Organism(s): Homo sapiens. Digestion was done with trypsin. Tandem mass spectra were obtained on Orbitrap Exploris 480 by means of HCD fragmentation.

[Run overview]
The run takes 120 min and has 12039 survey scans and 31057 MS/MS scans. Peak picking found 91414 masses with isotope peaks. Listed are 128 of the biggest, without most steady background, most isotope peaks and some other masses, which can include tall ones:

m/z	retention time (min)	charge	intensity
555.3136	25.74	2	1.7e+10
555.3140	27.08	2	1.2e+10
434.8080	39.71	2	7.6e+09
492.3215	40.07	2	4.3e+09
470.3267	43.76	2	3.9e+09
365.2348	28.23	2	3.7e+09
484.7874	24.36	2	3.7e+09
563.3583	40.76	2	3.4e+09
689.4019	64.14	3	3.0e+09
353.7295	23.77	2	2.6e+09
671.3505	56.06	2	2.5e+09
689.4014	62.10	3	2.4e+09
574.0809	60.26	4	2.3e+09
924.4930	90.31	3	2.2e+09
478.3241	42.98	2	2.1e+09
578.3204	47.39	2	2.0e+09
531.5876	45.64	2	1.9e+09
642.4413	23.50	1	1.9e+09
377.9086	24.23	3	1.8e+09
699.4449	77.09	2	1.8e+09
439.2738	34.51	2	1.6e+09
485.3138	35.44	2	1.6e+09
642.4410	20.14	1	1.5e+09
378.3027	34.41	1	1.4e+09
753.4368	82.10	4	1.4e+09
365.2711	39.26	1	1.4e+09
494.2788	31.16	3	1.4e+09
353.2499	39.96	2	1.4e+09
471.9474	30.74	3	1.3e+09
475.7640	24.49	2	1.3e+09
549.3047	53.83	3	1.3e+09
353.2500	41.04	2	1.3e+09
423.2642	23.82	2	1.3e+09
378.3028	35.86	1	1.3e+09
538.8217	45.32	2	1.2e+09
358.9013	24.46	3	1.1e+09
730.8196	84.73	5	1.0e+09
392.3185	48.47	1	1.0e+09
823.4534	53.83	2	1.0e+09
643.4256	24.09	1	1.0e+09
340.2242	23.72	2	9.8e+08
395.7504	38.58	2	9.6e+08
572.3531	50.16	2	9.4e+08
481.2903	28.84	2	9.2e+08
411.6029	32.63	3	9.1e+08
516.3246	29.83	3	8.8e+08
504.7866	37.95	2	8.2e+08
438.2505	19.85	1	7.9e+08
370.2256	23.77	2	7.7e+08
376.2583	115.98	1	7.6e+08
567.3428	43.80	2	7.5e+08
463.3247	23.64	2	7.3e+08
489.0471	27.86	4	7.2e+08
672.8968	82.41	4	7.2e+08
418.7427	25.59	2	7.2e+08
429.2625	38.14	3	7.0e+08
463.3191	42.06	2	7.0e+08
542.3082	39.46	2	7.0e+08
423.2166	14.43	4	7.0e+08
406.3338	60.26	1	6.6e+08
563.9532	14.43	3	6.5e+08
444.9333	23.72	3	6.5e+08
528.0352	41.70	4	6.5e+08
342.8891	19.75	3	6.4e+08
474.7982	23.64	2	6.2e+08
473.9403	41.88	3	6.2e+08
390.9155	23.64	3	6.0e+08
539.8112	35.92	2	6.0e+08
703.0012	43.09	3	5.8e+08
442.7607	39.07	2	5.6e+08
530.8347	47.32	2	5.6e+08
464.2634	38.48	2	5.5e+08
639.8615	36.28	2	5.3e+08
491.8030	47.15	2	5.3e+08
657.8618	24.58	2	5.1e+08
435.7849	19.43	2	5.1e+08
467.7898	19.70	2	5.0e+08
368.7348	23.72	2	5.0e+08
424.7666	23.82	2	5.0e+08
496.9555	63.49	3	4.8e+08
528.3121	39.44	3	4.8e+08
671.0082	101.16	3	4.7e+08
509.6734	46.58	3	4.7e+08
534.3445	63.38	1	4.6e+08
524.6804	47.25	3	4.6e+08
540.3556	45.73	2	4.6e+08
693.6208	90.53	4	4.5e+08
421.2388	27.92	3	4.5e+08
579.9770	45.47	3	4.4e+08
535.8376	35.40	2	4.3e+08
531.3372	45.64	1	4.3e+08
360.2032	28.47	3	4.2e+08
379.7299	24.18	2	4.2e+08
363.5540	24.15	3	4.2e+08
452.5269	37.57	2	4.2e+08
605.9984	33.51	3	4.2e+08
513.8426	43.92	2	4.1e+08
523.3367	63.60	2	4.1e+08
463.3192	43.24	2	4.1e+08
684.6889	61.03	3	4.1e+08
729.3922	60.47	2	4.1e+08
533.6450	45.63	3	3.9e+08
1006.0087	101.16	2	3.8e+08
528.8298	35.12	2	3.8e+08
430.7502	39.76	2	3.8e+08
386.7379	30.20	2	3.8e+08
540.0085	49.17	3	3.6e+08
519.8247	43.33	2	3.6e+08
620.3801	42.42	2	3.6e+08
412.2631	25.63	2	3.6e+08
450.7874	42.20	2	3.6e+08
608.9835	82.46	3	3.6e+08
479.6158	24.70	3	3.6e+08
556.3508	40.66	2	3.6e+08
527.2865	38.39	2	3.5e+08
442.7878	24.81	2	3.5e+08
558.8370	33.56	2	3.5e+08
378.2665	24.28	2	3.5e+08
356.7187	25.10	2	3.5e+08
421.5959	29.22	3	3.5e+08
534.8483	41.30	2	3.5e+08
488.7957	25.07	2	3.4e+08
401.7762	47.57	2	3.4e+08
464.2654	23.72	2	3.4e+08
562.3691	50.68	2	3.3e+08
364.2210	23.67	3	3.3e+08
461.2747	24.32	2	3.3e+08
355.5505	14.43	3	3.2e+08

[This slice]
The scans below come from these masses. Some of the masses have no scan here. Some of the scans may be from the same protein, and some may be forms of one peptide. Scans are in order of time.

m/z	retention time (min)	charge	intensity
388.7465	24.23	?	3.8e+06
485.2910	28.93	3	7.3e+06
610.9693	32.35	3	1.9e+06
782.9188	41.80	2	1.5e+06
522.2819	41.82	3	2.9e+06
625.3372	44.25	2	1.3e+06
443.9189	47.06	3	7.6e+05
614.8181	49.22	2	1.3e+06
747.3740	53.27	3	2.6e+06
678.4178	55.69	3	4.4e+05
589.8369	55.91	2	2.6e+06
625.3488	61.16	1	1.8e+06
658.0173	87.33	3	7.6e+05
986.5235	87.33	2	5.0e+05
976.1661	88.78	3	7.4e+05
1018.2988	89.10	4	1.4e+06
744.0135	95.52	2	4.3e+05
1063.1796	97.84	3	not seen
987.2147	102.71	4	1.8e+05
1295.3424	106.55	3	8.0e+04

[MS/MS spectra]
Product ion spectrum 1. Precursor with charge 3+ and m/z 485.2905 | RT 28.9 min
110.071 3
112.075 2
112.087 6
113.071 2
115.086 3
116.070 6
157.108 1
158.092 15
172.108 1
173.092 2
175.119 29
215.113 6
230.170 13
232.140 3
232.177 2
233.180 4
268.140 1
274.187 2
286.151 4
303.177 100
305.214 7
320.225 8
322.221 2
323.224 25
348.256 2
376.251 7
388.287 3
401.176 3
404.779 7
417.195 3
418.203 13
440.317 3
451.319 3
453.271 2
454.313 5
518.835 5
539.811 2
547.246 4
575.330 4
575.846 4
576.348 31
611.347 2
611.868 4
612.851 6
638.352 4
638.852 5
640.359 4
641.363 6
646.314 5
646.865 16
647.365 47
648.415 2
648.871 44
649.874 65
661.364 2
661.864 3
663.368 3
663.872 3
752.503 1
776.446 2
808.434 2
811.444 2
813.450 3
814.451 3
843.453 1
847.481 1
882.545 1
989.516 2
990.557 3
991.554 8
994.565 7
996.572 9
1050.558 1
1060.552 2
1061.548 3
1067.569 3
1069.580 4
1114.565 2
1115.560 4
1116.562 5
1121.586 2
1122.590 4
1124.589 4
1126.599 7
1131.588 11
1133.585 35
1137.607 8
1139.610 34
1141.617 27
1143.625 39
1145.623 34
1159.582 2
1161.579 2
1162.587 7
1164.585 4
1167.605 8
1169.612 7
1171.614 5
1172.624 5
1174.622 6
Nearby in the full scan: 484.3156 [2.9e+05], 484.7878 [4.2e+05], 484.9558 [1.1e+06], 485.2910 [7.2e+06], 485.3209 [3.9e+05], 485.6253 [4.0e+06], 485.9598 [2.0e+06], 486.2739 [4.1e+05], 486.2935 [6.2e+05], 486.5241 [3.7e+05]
Proposed sequence: [TMTpro]-AK[TMTpro]VEDAGR (near certain, 99%)
Marked peaks:
112.087: imm. R-NH3
157.108: y1-H2O
158.092: y1-NH3
175.119: y1
215.113: y2-NH3
232.140: y2
286.151: y3-NH3
303.177: y3
305.214: whole tag
348.256: a1
376.251: b1
401.176: y4-NH3
404.779: b2²⁺
418.203: y4
454.313: b3²⁺
518.835: b4²⁺
539.811: y7²⁺
547.246: y5
576.348: b5²⁺
611.868: b6²⁺
646.314: y6
776.446: int(K[TMTpro]VED)

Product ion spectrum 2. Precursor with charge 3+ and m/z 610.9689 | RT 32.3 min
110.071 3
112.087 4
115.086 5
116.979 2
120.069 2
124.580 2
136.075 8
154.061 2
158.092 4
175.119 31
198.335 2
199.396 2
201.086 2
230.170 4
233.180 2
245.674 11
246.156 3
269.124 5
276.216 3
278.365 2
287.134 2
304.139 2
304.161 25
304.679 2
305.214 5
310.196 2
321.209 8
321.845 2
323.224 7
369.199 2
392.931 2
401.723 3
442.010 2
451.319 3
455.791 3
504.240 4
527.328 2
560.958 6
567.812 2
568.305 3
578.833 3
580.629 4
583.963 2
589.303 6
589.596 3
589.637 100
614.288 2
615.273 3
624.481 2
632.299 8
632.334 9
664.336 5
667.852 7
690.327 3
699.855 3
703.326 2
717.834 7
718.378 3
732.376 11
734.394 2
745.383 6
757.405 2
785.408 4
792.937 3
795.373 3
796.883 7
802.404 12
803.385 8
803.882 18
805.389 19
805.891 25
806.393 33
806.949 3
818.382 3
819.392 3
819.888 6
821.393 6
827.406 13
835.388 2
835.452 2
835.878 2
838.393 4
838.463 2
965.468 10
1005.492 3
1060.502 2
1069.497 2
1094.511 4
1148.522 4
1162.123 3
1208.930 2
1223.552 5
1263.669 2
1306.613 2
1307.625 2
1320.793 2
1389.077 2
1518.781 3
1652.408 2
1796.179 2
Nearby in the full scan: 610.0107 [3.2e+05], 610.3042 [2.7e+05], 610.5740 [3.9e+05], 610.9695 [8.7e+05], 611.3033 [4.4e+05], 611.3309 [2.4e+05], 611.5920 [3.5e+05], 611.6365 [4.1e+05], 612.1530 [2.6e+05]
Proposed sequence: [TMTpro]-M[Oxidation]REEYGIQAEER (near certain, 99%)
Marked peaks:
112.087: imm. R-NH3
136.075: imm. Y
158.092: y1-NH3
175.119: y1
287.134: y2-NH3
304.161: y2
304.679: b2²⁺
305.214: whole tag
369.199: b3²⁺
504.240: y4
589.637: parent-CH4SO³⁺
614.288: y5-H2O
615.273: y5-NH3
632.299: y5
664.336: b8²⁺
690.327: y11²⁺
699.855: b9²⁺
745.383: y6
802.404: y7
819.888: b11-H2O²⁺
965.468: y8
1069.497: b6-NH3
1094.511: y9
1223.552: y10
1263.669: b8-CH4SO

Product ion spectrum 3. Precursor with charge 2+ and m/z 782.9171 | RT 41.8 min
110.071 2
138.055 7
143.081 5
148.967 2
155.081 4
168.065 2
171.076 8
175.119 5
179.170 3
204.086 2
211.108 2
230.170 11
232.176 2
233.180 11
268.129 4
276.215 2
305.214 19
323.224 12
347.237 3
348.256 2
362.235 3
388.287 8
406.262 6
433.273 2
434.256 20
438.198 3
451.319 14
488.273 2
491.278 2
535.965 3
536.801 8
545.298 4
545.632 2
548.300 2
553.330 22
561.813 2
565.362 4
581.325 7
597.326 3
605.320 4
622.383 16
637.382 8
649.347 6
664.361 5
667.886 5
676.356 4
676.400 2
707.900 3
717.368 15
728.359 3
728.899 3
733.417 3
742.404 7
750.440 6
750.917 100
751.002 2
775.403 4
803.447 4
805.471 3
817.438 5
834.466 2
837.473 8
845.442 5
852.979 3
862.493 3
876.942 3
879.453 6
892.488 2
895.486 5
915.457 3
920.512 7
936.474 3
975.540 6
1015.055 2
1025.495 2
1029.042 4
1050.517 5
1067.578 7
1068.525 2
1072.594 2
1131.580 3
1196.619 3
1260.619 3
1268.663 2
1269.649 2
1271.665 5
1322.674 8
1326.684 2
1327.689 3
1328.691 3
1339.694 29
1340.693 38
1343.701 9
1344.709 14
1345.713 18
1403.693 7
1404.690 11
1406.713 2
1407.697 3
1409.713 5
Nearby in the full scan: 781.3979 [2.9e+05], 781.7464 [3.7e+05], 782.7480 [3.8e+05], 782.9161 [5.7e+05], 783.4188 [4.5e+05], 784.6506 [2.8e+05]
Proposed sequence: [TMTpro]-EFM[Oxidation]SQGNK[TMTpro] (near certain, 99%)
Marked peaks:
305.214: whole tag
406.262: a1
434.256: b1
451.319: y1
553.330: a2
565.362: y2
581.325: b2
622.383: y3
664.361: b3-CH4SO
728.359: b3
733.417: y4-NH3
750.440: y4
750.917: parent-CH4SO²⁺
837.473: y5
879.453: b5-CH4SO
920.512: y6-CH4SO
936.474: b6-CH4SO
1050.517: b7-CH4SO
1067.578: y7-CH4SO
1131.580: y7

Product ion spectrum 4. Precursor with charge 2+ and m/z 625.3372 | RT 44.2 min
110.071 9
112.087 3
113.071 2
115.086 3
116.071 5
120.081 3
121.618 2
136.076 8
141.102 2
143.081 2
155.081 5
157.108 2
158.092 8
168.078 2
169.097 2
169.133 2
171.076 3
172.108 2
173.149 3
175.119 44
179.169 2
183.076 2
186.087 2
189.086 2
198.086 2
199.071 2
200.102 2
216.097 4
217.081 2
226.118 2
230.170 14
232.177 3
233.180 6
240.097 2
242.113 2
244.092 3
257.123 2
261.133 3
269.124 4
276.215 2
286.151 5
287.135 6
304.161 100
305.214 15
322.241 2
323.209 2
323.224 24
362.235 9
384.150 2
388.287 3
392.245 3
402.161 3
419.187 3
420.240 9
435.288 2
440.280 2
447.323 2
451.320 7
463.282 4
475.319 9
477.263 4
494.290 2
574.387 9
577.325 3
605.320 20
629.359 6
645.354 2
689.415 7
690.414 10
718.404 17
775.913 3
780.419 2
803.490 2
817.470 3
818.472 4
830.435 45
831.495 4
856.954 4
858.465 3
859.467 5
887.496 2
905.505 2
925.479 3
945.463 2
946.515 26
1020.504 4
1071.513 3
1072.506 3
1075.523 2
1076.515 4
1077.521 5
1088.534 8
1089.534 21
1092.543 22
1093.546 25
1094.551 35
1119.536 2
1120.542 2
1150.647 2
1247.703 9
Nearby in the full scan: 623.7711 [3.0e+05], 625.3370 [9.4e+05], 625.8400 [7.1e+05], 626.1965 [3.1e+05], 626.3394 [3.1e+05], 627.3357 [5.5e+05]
Proposed sequence: [TMTpro]-DGQLIDER (near certain, 99%)
Marked peaks:
112.087: imm. R-NH3
157.108: y1-H2O
158.092: y1-NH3
175.119: y1
186.087: int(GQ)
286.151: y2-H2O
287.135: y2-NH3
304.161: y2
305.214: whole tag
392.245: a1
402.161: y3-NH3
419.187: y3
420.240: b1
477.263: b2
577.325: a3
605.320: b3
645.354: y5
690.414: a4
718.404: b4
803.490: a5
830.435: y7
831.495: b5
946.515: b6

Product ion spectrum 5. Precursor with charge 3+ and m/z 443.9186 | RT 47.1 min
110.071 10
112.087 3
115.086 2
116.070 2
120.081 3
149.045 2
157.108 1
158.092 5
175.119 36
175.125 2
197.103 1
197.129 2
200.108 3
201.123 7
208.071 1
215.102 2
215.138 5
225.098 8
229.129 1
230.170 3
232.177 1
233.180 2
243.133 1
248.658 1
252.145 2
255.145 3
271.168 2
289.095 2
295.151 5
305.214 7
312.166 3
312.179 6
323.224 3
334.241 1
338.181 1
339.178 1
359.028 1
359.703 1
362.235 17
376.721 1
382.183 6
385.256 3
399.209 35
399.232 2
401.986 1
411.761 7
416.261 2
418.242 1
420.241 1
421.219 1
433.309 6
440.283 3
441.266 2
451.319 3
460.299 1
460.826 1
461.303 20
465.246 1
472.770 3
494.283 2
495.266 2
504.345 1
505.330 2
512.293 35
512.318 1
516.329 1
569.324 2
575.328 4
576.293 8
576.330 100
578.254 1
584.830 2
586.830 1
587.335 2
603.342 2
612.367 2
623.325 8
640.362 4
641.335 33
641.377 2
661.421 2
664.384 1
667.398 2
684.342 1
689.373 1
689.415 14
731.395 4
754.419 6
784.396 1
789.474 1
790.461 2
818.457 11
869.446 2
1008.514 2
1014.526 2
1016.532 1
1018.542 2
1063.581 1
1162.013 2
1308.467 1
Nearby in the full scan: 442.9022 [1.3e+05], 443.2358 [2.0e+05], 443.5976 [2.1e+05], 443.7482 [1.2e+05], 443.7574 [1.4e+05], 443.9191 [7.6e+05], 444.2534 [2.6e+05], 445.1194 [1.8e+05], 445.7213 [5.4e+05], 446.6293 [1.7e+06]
Proposed sequence: [TMTpro]-GVDIEISHR (near certain, 99%)
Marked peaks:
110.071: imm. H
112.087: imm. R-NH3
157.108: y1-H2O
158.092: y1-NH3
175.119: y1
197.103: int(SH-CO)
200.108: y3²⁺
201.123: int(IS)
215.102: int(VD)
215.138: int(IE-CO)
225.098: int(SH)
243.133: int(IE)
252.145: y6³⁺
295.151: y2-NH3
305.214: whole tag
312.166: y5-H2O²⁺
312.179: y2
334.241: a1
338.181: int(ISH)
362.235: b1
382.183: y3-NH3
399.209: y3
433.309: a2
461.303: b2
494.283: y4-H2O
495.266: y4-NH3
512.293: y4
576.330: b3
623.325: y5-H2O
641.335: y5
661.421: a4
689.415: b4
754.419: y6
790.461: a5
818.457: b5
869.446: y7

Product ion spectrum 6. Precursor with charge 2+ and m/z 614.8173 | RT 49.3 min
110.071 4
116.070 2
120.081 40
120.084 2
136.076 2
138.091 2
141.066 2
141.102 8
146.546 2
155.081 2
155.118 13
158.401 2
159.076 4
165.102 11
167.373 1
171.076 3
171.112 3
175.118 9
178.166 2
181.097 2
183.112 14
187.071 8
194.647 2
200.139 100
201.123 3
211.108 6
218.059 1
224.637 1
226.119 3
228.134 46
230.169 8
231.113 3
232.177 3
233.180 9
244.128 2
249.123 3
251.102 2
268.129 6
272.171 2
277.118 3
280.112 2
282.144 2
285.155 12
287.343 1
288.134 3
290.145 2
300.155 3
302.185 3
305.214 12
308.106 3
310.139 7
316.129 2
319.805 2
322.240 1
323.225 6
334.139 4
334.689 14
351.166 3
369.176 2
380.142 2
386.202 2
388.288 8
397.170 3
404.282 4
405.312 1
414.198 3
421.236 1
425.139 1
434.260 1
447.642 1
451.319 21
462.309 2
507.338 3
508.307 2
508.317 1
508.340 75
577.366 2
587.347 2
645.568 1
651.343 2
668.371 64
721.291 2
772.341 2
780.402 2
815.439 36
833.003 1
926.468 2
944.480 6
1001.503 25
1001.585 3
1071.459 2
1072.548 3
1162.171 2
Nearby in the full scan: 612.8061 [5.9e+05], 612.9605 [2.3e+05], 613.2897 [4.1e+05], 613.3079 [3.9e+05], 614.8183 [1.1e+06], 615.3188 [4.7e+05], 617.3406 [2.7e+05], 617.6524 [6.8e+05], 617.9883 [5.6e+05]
Proposed sequence: NIGEFC[Carbamidomethyl]GK[TMTpro] (near certain, 99%)
Marked peaks:
120.081: imm. F
159.076: int(GE-CO)
171.112: int(IG)
187.071: int(GE)
200.139: a2
211.108: b2-NH3
218.059: int(C[Carbamidomethyl]G)
228.134: b2
249.123: int(EF-CO)
268.129: b3-NH3
277.118: int(EF)
280.112: int(FC[Carbamidomethyl]-CO)
282.144: int(IGE-H2O)
285.155: b3
300.155: int(IGE)
305.214: whole tag
308.106: int(FC[Carbamidomethyl])
316.129: int(GEF-H2O)
334.139: int(GEF)
386.202: a4
397.170: b4-NH3
414.198: b4
451.319: y1
508.340: y2
651.343: y3-NH3
668.371: y3
721.291: b6
815.439: y4
926.468: y5-H2O
944.480: y5
1001.503: y6

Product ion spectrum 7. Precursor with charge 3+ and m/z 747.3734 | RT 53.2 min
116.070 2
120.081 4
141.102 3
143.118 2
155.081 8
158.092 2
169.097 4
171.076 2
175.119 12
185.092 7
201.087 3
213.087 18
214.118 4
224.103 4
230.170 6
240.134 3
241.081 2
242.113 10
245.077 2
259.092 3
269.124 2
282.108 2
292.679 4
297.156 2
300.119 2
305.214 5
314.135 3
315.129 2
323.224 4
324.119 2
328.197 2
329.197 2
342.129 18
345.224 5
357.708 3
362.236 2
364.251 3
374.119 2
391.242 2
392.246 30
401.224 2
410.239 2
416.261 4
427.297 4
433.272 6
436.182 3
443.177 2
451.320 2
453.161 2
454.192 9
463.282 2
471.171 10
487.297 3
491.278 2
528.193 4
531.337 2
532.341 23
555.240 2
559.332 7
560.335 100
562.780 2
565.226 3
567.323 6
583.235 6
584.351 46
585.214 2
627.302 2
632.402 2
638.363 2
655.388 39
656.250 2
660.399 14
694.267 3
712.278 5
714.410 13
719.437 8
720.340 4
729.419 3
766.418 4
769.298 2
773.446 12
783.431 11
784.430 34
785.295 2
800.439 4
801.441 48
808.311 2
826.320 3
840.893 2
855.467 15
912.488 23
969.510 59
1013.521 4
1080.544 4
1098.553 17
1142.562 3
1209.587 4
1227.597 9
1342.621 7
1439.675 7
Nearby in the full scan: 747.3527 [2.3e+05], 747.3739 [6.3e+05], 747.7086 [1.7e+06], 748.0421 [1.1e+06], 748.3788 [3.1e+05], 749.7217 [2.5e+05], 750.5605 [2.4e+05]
Proposed sequence: [TMTpro]-SPAPGSPDEEGGAEAPAAGIR (near certain, 99%)
Marked peaks:
141.102: int(PA-CO)
155.081: int(PG)
158.092: y1-NH3
169.097: int(PA)
175.119: y1
185.092: int(SP)
201.087: int(AE)
213.087: int(PD)
224.103: int(PGS-H2O)
240.134: int(APA)
241.081: int(EE-H2O)
242.113: int(PGS)
245.077: int(DE)
259.092: int(EE)
282.108: int(SPD-H2O)
292.679: y6²⁺
297.156: int(PAAG)
300.119: int(SPD)
305.214: whole tag
315.129: int(EGGA)
324.119: int(PDE-H2O)
328.197: y7²⁺
342.129: int(PDE)
345.224: y3
364.251: a1
374.119: int(DEE)
392.246: b1
410.239: int(PAAGI)
416.261: y4
454.192: int(PGSPD)
471.171: int(PDEE)
487.297: y5
528.193: int(PDEEG)
532.341: a3
560.335: b3
567.323: y6-NH3
583.235: int(PGSPDE)
584.351: y6
585.214: int(PDEEGG)
638.363: y7-NH3
655.388: y7
714.410: b5
720.340: y15²⁺
766.418: y8-H2O
773.446: a6
783.431: b6-H2O
784.430: y8
801.441: b6
840.893: y18²⁺
855.467: y9
912.488: y10
969.510: y11
1013.521: b8
1080.544: y12-H2O
1098.553: y12
1142.562: b9
1209.587: y13-H2O
1227.597: y13
1342.621: y14
1439.675: y15

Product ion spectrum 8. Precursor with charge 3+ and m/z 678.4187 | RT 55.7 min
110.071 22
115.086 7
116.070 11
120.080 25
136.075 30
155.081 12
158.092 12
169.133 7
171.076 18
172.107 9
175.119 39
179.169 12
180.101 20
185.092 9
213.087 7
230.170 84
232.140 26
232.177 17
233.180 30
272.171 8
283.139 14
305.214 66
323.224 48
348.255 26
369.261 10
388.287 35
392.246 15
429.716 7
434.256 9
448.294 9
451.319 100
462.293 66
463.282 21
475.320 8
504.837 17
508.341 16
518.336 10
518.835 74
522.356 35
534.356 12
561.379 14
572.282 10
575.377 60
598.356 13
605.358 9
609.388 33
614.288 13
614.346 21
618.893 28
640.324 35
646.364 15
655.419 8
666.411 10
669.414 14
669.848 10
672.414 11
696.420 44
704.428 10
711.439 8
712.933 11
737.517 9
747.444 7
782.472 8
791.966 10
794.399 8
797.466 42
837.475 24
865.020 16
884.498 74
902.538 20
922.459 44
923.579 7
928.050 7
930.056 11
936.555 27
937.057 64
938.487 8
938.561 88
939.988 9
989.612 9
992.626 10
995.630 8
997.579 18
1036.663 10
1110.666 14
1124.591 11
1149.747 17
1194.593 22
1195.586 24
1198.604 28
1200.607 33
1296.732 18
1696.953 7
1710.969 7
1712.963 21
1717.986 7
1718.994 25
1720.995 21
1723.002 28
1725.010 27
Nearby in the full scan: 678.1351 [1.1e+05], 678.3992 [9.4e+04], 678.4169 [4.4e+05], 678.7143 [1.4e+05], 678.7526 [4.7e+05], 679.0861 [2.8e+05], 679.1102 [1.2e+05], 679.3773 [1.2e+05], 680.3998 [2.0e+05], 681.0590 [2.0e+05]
Proposed sequence: [TMTpro]-K[TMTpro]GELISTSSAK[TMTpro] (near certain, 99%)
Marked peaks:
305.214: whole tag
369.261: b1²⁺
451.319: y1
462.293: b3²⁺
518.835: b4²⁺
522.356: y2
575.377: b5²⁺
609.388: y3
618.893: b6²⁺
669.414: b7²⁺
672.414: parent-H2O³⁺
696.420: y4
712.933: b8²⁺
737.517: b1
747.444: b9-H2O²⁺
791.966: b10²⁺
797.466: y5
884.498: y6
923.579: b3
997.579: y7
1036.663: b4
1110.666: y8
1149.747: b5
1296.732: y10

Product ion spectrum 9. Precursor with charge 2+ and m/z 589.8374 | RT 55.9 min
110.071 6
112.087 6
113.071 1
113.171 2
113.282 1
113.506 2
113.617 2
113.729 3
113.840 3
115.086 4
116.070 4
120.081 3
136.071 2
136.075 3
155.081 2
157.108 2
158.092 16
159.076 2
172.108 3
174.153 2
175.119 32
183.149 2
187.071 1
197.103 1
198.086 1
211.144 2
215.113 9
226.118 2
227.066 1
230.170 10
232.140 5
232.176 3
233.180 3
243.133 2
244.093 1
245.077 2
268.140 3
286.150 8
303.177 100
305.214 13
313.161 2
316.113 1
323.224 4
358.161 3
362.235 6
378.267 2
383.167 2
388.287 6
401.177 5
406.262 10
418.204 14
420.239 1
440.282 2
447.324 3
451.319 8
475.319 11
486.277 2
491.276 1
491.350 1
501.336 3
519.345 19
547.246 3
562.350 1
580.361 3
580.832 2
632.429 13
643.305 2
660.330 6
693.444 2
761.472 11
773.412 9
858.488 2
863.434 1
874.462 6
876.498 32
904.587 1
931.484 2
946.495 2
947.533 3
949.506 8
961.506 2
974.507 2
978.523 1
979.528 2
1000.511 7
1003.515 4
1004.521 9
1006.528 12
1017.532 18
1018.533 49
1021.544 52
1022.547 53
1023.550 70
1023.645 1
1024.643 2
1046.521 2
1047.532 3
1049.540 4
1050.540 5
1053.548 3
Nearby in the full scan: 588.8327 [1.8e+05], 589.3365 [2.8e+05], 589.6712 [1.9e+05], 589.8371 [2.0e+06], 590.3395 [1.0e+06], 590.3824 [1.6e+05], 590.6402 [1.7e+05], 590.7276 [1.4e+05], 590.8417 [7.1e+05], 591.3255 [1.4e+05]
Proposed sequence: [TMTpro]-TLLEDAGR (near certain, 99%)
Marked peaks:
112.087: imm. R-NH3
157.108: y1-H2O
158.092: y1-NH3
175.119: y1
215.113: y2-NH3
232.140: y2
244.093: int(DAG)
286.150: y3-NH3
303.177: y3
305.214: whole tag
316.113: int(EDA)
358.161: int(LED)
378.267: a1
401.177: y4-NH3
406.262: b1
418.204: y4
491.350: a2
501.336: b2-H2O
519.345: b2
547.246: y5
580.832: parent-H2O²⁺
632.429: b3
643.305: y6-NH3
660.330: y6
761.472: b4
773.412: y7
858.488: b5-H2O
876.498: b5
947.533: b6

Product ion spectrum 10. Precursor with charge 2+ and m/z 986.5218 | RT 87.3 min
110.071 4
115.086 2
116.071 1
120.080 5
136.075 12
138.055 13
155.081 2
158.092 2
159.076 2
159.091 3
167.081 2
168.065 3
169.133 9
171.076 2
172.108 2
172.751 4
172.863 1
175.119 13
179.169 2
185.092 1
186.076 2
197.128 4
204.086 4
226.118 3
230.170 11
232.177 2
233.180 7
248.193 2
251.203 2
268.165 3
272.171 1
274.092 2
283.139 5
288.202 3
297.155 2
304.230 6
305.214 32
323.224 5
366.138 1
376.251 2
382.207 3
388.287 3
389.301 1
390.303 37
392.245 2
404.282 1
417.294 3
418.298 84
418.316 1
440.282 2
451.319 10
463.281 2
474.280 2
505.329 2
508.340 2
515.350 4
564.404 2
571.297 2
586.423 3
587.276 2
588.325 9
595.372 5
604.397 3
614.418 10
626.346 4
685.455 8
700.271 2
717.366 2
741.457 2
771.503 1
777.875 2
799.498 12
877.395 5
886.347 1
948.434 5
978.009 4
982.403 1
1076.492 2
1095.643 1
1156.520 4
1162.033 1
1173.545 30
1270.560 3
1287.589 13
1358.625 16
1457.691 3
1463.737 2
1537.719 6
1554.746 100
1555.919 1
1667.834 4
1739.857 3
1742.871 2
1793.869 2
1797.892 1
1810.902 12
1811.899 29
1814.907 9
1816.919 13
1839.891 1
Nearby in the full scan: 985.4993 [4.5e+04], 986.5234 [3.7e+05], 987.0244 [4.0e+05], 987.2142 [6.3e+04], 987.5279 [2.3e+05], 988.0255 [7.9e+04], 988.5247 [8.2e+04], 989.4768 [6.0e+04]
Proposed sequence: [TMTpro]-LPVANPQAC[Carbamidomethyl]ENWLR (near certain, 99%)
Marked peaks:
158.092: y1-NH3
159.091: imm. W
169.133: int(PV-CO)
175.119: y1
197.128: int(PV)
226.118: int(PQ)
268.165: int(PVA)
283.139: int(ANP)
288.202: y2
297.155: int(PQA)
305.214: whole tag
382.207: int(PVAN)
390.303: a1
418.298: b1
474.280: y3
515.350: b2
571.297: y4-NH3
586.423: a3
587.276: y9²⁺
588.325: y4
614.418: b3
685.455: b4
700.271: int(PQAC[Carbamidomethyl]EN)
717.366: y5
771.503: a5
777.875: y13²⁺
799.498: b5
877.395: y6
948.434: y7
978.009: parent-NH3²⁺
1076.492: y8
1095.643: b8
1156.520: y9-NH3
1173.545: y9
1270.560: y10-NH3
1287.589: y10
1358.625: y11
1457.691: y12
1537.719: y13-NH3
1554.746: y13

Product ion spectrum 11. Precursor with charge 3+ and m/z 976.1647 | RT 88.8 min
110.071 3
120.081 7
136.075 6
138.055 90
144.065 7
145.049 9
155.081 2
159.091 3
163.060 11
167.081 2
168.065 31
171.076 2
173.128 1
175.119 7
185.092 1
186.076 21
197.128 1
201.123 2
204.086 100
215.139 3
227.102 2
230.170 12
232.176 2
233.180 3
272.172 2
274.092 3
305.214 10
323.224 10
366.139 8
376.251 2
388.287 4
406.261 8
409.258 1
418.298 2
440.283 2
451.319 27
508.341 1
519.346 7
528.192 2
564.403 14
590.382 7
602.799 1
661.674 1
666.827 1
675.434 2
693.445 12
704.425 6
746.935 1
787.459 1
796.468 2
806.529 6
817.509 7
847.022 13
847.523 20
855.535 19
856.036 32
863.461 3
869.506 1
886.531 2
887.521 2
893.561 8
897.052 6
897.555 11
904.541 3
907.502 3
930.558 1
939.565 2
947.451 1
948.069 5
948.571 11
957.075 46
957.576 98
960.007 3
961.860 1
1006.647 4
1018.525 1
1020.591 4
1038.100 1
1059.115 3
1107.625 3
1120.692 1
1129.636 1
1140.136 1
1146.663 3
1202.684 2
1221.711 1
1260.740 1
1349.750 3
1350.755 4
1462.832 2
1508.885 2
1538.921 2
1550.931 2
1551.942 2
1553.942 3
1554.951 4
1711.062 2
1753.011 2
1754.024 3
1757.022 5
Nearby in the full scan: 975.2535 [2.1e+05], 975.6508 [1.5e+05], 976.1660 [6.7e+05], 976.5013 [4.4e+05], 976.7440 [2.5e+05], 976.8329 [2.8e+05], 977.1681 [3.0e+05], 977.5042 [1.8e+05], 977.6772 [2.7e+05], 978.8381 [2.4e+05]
Proposed sequence: [TMTpro]-TLAN[Glycan:HexNAc2Hex5]LSLELK[TMTpro] (very likely, 90%)
Marked peaks:
138.055: HexNAc fragment
144.065: HexNAc fragment
168.065: HexNAc-2H2O
173.128: int(LS-CO)
186.076: HexNAc-H2O
201.123: int(LS)
204.086: HexNAc
305.214: whole tag
366.139: HexHexNAc
406.261: b1
451.319: y1
519.346: b2
528.192: Hex2HexNAc
564.403: y2
590.382: b3
675.434: y3-H2O
693.445: y3
704.425: b4
806.529: y4
817.509: b5
855.535: Y0²⁺
856.036: Y0²⁺ M+1
886.531: b6-H2O
887.521: b6-NH3
893.561: y5
904.541: b6
957.075: Y1²⁺
957.576: Y1²⁺ M+1
1006.647: y6
1120.692: y7
1129.636: b8-NH3
1146.663: b8

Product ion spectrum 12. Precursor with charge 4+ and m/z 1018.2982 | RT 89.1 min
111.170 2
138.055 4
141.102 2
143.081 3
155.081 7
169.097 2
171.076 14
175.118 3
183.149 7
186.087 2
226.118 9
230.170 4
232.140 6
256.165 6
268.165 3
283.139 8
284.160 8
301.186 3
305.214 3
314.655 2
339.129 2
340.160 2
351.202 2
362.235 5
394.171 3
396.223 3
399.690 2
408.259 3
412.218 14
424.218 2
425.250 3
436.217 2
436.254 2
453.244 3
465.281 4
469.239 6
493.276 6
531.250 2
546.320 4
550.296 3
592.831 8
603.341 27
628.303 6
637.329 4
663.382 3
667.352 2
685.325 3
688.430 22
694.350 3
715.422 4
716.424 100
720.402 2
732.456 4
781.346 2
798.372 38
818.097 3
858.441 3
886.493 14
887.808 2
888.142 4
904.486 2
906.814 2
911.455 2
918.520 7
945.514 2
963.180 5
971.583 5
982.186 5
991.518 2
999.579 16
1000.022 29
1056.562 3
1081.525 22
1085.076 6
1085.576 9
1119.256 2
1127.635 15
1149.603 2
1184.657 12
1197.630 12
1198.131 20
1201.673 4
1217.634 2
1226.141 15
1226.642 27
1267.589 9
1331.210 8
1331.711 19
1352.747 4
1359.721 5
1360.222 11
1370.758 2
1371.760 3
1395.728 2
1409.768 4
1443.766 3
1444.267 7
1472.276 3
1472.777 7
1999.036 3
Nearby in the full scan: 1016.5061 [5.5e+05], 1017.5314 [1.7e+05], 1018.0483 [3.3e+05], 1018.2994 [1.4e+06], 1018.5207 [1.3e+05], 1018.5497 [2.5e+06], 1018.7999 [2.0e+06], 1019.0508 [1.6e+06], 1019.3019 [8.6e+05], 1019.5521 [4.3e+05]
Proposed sequence: [TMTpro]-GPSGIP[Oxidation]GLQGPAGPIGP[Oxidation]QGLP[Oxidation]GLK[TMTpro]GEP[Oxidation]GLP[Oxidation]GPP[Oxidation]GEGR (likely, 70%)
Marked peaks:
141.102: int(PA-CO)
143.081: int(P[Oxidation]G-CO)
155.081: int(GP)
169.097: int(PA)
171.076: int(P[Oxidation]G)
175.118: y1
186.087: int(QG)
226.118: int(GPA)
232.140: y2
268.165: int(GPI)
283.139: int(QGP)
284.160: int(GIP[Oxidation])
305.214: whole tag
314.655: y6²⁺
362.235: b1
396.223: int(LQGP)
399.690: y8²⁺
412.218: int(P[Oxidation]GLQ)
436.254: int(PAGPI)
469.239: int(P[Oxidation]GLQG)
493.276: int(PAGPIG)
531.250: y5
546.320: b3
603.341: b4
628.303: y6
685.325: y7
688.430: a5
716.424: b5
732.456: int(LK[TMTpro]GE)
781.346: y8-NH3
798.372: y8
886.493: b7
887.808: y24³⁺
888.142: y24³⁺ M+1
906.814: y25³⁺
911.455: y9
971.583: a8
999.579: b8
1081.525: y11
1127.635: b9
1184.657: b10
1197.630: y21²⁺
1198.131: y21²⁺ M+1
1217.634: y22-NH3²⁺
1226.141: y22²⁺
1226.642: y22²⁺ M+1
1267.589: y13
1331.210: y24²⁺
1331.711: y24²⁺ M+1
1352.747: b12
1359.721: y25²⁺
1360.222: y25²⁺ M+1
1409.768: b13
1443.766: y27²⁺
1444.267: y27²⁺ M+1
1472.276: y28²⁺
1472.777: y28²⁺ M+1

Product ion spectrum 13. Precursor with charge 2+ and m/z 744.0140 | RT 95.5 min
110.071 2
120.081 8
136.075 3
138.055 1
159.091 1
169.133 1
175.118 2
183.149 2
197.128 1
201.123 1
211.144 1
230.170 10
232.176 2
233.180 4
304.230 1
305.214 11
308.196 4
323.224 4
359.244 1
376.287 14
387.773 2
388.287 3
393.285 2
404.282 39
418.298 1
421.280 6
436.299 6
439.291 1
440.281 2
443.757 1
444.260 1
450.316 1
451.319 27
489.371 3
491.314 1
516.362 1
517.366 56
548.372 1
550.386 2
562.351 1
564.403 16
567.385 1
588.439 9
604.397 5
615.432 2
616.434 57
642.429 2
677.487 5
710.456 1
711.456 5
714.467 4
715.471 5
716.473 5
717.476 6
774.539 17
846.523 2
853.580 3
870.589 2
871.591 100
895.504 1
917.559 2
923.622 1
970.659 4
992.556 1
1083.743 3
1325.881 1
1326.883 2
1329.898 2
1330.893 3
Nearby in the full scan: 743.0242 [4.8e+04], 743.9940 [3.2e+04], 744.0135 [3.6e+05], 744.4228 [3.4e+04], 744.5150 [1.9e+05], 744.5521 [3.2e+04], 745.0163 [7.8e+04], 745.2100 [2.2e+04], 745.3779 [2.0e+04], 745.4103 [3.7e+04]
Proposed sequence: [TMTpro]-VLVPPIIK[TMTpro] (near certain, 99%)
Marked peaks:
169.133: int(VP-CO)
183.149: int(PI-CO)
197.128: int(VP)
211.144: int(PI)
305.214: whole tag
308.196: int(PPI)
376.287: a1
387.773: y4²⁺
404.282: b1
421.280: int(PPII)
436.299: y5²⁺
451.319: y1
489.371: a2
517.366: b2
564.403: y2
588.439: a3
616.434: b3
677.487: y3
774.539: y4
871.591: y5
923.622: b6
970.659: y6
1083.743: y7

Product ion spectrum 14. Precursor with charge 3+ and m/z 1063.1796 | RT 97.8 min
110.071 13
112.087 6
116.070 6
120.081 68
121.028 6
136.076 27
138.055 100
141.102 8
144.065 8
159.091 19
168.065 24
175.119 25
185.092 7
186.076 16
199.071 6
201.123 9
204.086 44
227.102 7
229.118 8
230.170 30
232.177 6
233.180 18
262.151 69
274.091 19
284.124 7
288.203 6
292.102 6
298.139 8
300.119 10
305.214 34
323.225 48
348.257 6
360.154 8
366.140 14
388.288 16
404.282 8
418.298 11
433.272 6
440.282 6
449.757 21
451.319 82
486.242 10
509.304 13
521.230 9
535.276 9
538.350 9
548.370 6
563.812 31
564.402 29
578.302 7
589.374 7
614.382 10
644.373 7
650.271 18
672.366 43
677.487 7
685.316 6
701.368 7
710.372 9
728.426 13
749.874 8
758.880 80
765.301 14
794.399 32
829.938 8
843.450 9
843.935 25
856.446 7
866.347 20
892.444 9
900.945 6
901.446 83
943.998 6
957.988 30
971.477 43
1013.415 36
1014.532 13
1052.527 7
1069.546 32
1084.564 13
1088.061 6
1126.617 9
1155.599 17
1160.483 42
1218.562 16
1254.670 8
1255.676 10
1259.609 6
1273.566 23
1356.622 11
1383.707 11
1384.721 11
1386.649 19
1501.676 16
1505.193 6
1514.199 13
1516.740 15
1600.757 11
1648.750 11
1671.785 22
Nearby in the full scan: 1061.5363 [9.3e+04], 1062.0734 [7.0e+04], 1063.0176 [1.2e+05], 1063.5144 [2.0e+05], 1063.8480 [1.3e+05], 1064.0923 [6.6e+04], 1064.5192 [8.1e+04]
Proposed sequence: [TMTpro]-QRPPDLDTSSN[Deamidated]AVDLLFFTDESGDSR (near certain, 99%)
Marked peaks:
112.087: imm. R-NH3
120.081: imm. F
175.119: y1
201.123: int(DL-CO)
229.118: int(DL)
262.151: y2
305.214: whole tag
360.154: y3-NH3
433.272: b1
449.757: b5²⁺
521.230: y5
563.812: b7²⁺
589.374: b2
650.271: y6
685.316: y12-NH3²⁺
701.368: b10²⁺
749.874: b11-H2O²⁺
758.880: b11²⁺
765.301: y7
794.399: b12²⁺
843.935: b13²⁺
866.347: y8
892.444: b14-H2O²⁺
901.446: b14²⁺
957.988: b15²⁺
1013.415: y9
1014.532: b16²⁺
1088.061: b17²⁺
1126.617: b7
1160.483: y10
1273.566: y11
1383.707: b10-H2O
1384.721: b10-H2O M+1
1386.649: y12
1501.676: y13
1600.757: y14
1671.785: y15

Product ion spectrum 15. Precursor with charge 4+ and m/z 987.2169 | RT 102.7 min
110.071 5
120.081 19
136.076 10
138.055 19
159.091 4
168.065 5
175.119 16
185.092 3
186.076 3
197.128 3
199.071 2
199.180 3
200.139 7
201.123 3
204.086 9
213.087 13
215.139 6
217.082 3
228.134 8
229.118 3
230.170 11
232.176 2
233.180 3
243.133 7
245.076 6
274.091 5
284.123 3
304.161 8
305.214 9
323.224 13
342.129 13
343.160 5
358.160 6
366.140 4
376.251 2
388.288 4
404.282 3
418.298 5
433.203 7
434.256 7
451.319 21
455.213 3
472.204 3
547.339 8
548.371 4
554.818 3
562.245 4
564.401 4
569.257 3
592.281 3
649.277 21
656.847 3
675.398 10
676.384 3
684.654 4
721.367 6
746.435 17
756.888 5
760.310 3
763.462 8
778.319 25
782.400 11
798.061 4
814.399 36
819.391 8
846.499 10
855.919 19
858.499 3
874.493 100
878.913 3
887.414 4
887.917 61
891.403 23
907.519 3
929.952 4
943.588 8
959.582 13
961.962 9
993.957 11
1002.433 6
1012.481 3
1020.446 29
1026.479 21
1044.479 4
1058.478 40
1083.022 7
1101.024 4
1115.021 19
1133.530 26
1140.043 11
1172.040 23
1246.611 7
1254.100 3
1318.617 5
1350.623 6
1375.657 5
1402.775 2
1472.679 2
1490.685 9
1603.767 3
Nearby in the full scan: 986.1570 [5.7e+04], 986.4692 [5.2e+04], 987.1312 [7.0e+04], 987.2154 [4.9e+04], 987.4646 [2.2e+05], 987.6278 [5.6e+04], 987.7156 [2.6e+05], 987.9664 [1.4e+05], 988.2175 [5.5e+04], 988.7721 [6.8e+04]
Proposed sequence: [TMTpro]-LEELYRGM[Oxidation]EADM[Oxidation]PDEINIDELLELESEEER (near certain, 99%)
Marked peaks:
136.076: imm. Y
175.119: y1
185.092: int(PD-CO)
199.071: int(ES-H2O)
200.139: int(IN-CO)
201.123: int(ID-CO)
213.087: int(PD)
215.139: int(EL-CO)
217.082: int(ES)
228.134: int(IN)
229.118: int(ID)
243.133: int(EL)
245.076: int(DE)
304.161: y2
305.214: whole tag
342.129: int(PDE)
343.160: int(NID)
358.160: int(DEI)
418.298: b1
433.203: y3
455.213: int(PDEI)
472.204: int(DEIN)
547.339: b2
554.818: b6²⁺
562.245: y4
569.257: int(PDEIN)
649.277: y5
656.847: b8²⁺
676.384: b3
721.367: b9²⁺
756.888: b10²⁺
760.310: y6-H2O
778.319: y6
814.399: b11²⁺
878.913: b12-H2O²⁺
887.917: b12²⁺
891.403: y7
993.957: b14²⁺
1002.433: y8-H2O
1020.446: y8
1058.478: b15²⁺
1115.021: b16²⁺
1133.530: y9
1172.040: b17²⁺
1246.611: y10
1350.623: b20²⁺
1375.657: y11
1472.679: y12-H2O
1490.685: y12
1603.767: y13

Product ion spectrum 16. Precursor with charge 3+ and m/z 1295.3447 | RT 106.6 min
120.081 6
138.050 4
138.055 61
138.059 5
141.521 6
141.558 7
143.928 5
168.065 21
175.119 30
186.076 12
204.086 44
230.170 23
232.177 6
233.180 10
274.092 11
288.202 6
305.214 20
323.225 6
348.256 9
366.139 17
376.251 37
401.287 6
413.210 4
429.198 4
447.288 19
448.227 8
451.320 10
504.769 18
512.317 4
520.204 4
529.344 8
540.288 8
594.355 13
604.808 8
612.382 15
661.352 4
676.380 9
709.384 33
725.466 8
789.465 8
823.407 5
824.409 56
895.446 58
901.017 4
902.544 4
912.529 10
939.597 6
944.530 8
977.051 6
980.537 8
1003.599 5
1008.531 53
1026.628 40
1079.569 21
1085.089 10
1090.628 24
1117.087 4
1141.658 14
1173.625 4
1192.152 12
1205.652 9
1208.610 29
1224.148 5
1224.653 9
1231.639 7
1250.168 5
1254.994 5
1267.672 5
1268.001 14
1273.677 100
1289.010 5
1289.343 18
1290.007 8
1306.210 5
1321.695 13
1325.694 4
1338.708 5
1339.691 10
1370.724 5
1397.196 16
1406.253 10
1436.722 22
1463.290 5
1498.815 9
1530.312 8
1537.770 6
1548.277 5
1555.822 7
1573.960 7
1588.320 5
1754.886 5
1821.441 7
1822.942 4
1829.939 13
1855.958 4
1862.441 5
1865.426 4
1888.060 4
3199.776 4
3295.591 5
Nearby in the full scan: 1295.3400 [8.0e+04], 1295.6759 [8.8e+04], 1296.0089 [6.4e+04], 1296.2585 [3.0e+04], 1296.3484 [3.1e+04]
Proposed sequence: [TMTpro]-AAFDDAIAELDTLSEESYK[TMTpro]DSTLIM[Oxidation]QLLR isolated at M+1 (near certain, 99%)
Marked peaks:
120.081: imm. F
175.119: y1
288.202: y2
305.214: whole tag
348.256: a1
376.251: b1
401.287: y3
429.198: int(AELD)
447.288: b2
512.317: y4-NH3
529.344: y4
594.355: b3
612.382: y5-CH4SO
676.380: y5
709.384: b4
725.466: y6-CH4SO
789.465: y6
824.409: b5
895.446: b6
901.017: y12²⁺
902.544: y7
912.529: y13-CH4SO²⁺
939.597: y8-CH4SO
944.530: y13²⁺
980.537: a7
1003.599: y8
1008.531: b7
1026.628: y9-CH4SO
1079.569: b8
1085.089: y16-CH4SO²⁺
1090.628: y9
1117.087: y16²⁺
1141.658: y10-CH4SO
1173.625: y17²⁺
1192.152: y18-CH4SO²⁺
1205.652: y10
1208.610: b9
1224.148: y18²⁺
1224.653: y18²⁺ M+1
1273.677: parent-CH4SO³⁺
1289.010: parent-H2O³⁺
1289.343: parent-NH3³⁺
1321.695: b10
1339.691: b19²⁺
1397.196: b20²⁺
1436.722: b11
1530.312: y24²⁺
1537.770: b12
1573.960: y11-CH4SO
1888.060: y13

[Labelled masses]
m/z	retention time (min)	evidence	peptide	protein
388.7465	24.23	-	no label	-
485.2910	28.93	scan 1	[TMTpro]-AK[TMTpro]VEDAGR	HMCN1
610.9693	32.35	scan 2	[TMTpro]-M[Oxidation]REEYGIQAEER	SYNM
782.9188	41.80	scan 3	[TMTpro]-EFM[Oxidation]SQGNK[TMTpro]	C1R
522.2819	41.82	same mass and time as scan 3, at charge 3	[TMTpro]-EFM[Oxidation]SQGNK[TMTpro]	C1R
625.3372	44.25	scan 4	[TMTpro]-DGQLIDER	HMCN1
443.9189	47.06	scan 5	[TMTpro]-GVDIEISHR	HMCN1
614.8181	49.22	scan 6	NIGEFC[Carbamidomethyl]GK[TMTpro]	C1R
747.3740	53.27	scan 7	[TMTpro]-SPAPGSPDEEGGAEAPAAGIR	SYNM
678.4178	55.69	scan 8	[TMTpro]-K[TMTpro]GELISTSSAK[TMTpro]	HMCN1
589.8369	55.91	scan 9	[TMTpro]-TLLEDAGR	HMCN1
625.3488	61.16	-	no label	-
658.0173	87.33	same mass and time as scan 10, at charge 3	[TMTpro]-LPVANPQAC[Carbamidomethyl]ENWLR	C1R
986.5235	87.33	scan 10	[TMTpro]-LPVANPQAC[Carbamidomethyl]ENWLR	C1R
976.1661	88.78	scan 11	[TMTpro]-TLAN[Glycan:HexNAc2Hex5]LSLELK[TMTpro]	HMCN1
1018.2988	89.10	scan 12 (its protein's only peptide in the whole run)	[TMTpro]-GPSGIP[Oxidation]GLQGPAGPIGP[Oxidation]QGLP[Oxidation]GLK[TMTpro]GEP[Oxidation]GLP[Oxidation]GPP[Oxidation]GEGR (uncertain)	COL8A2, if the peptide is right (rests on one peptide)
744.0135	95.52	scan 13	[TMTpro]-VLVPPIIK[TMTpro]	HMCN1
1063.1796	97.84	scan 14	[TMTpro]-QRPPDLDTSSN[Deamidated]AVDLLFFTDESGDSR	C1R
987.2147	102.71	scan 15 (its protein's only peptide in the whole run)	[TMTpro]-LEELYRGM[Oxidation]EADM[Oxidation]PDEINIDELLELESEEER	PPP1R14A (rests on one peptide)
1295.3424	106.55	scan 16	[TMTpro]-AAFDDAIAELDTLSEESYK[TMTpro]DSTLIM[Oxidation]QLLR isolated at M+1	YWHAE

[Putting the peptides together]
- Scans 1, 4, 5, 8, 9, 11 and 13: 7 peptides of Hemicentin-1 (HMCN1, Q96RW7). These scans cover residues 570-579, 1017-1027, 1771-1778, 1888-1895, 2838-2845, 2865-2872 and 4387-4395 of its 5635 residues.
- Scans 2 and 7: 2 peptides of Synemin (SYNM, O15061). These scans cover residues 258-269 and 1044-1064 of its 1565 residues.
- Scans 3, 6, 10 and 14: 4 peptides of Complement C1r subcomponent (C1R, P00736). These scans cover residues 104-111, 263-296 and 612-625 of its 705 residues.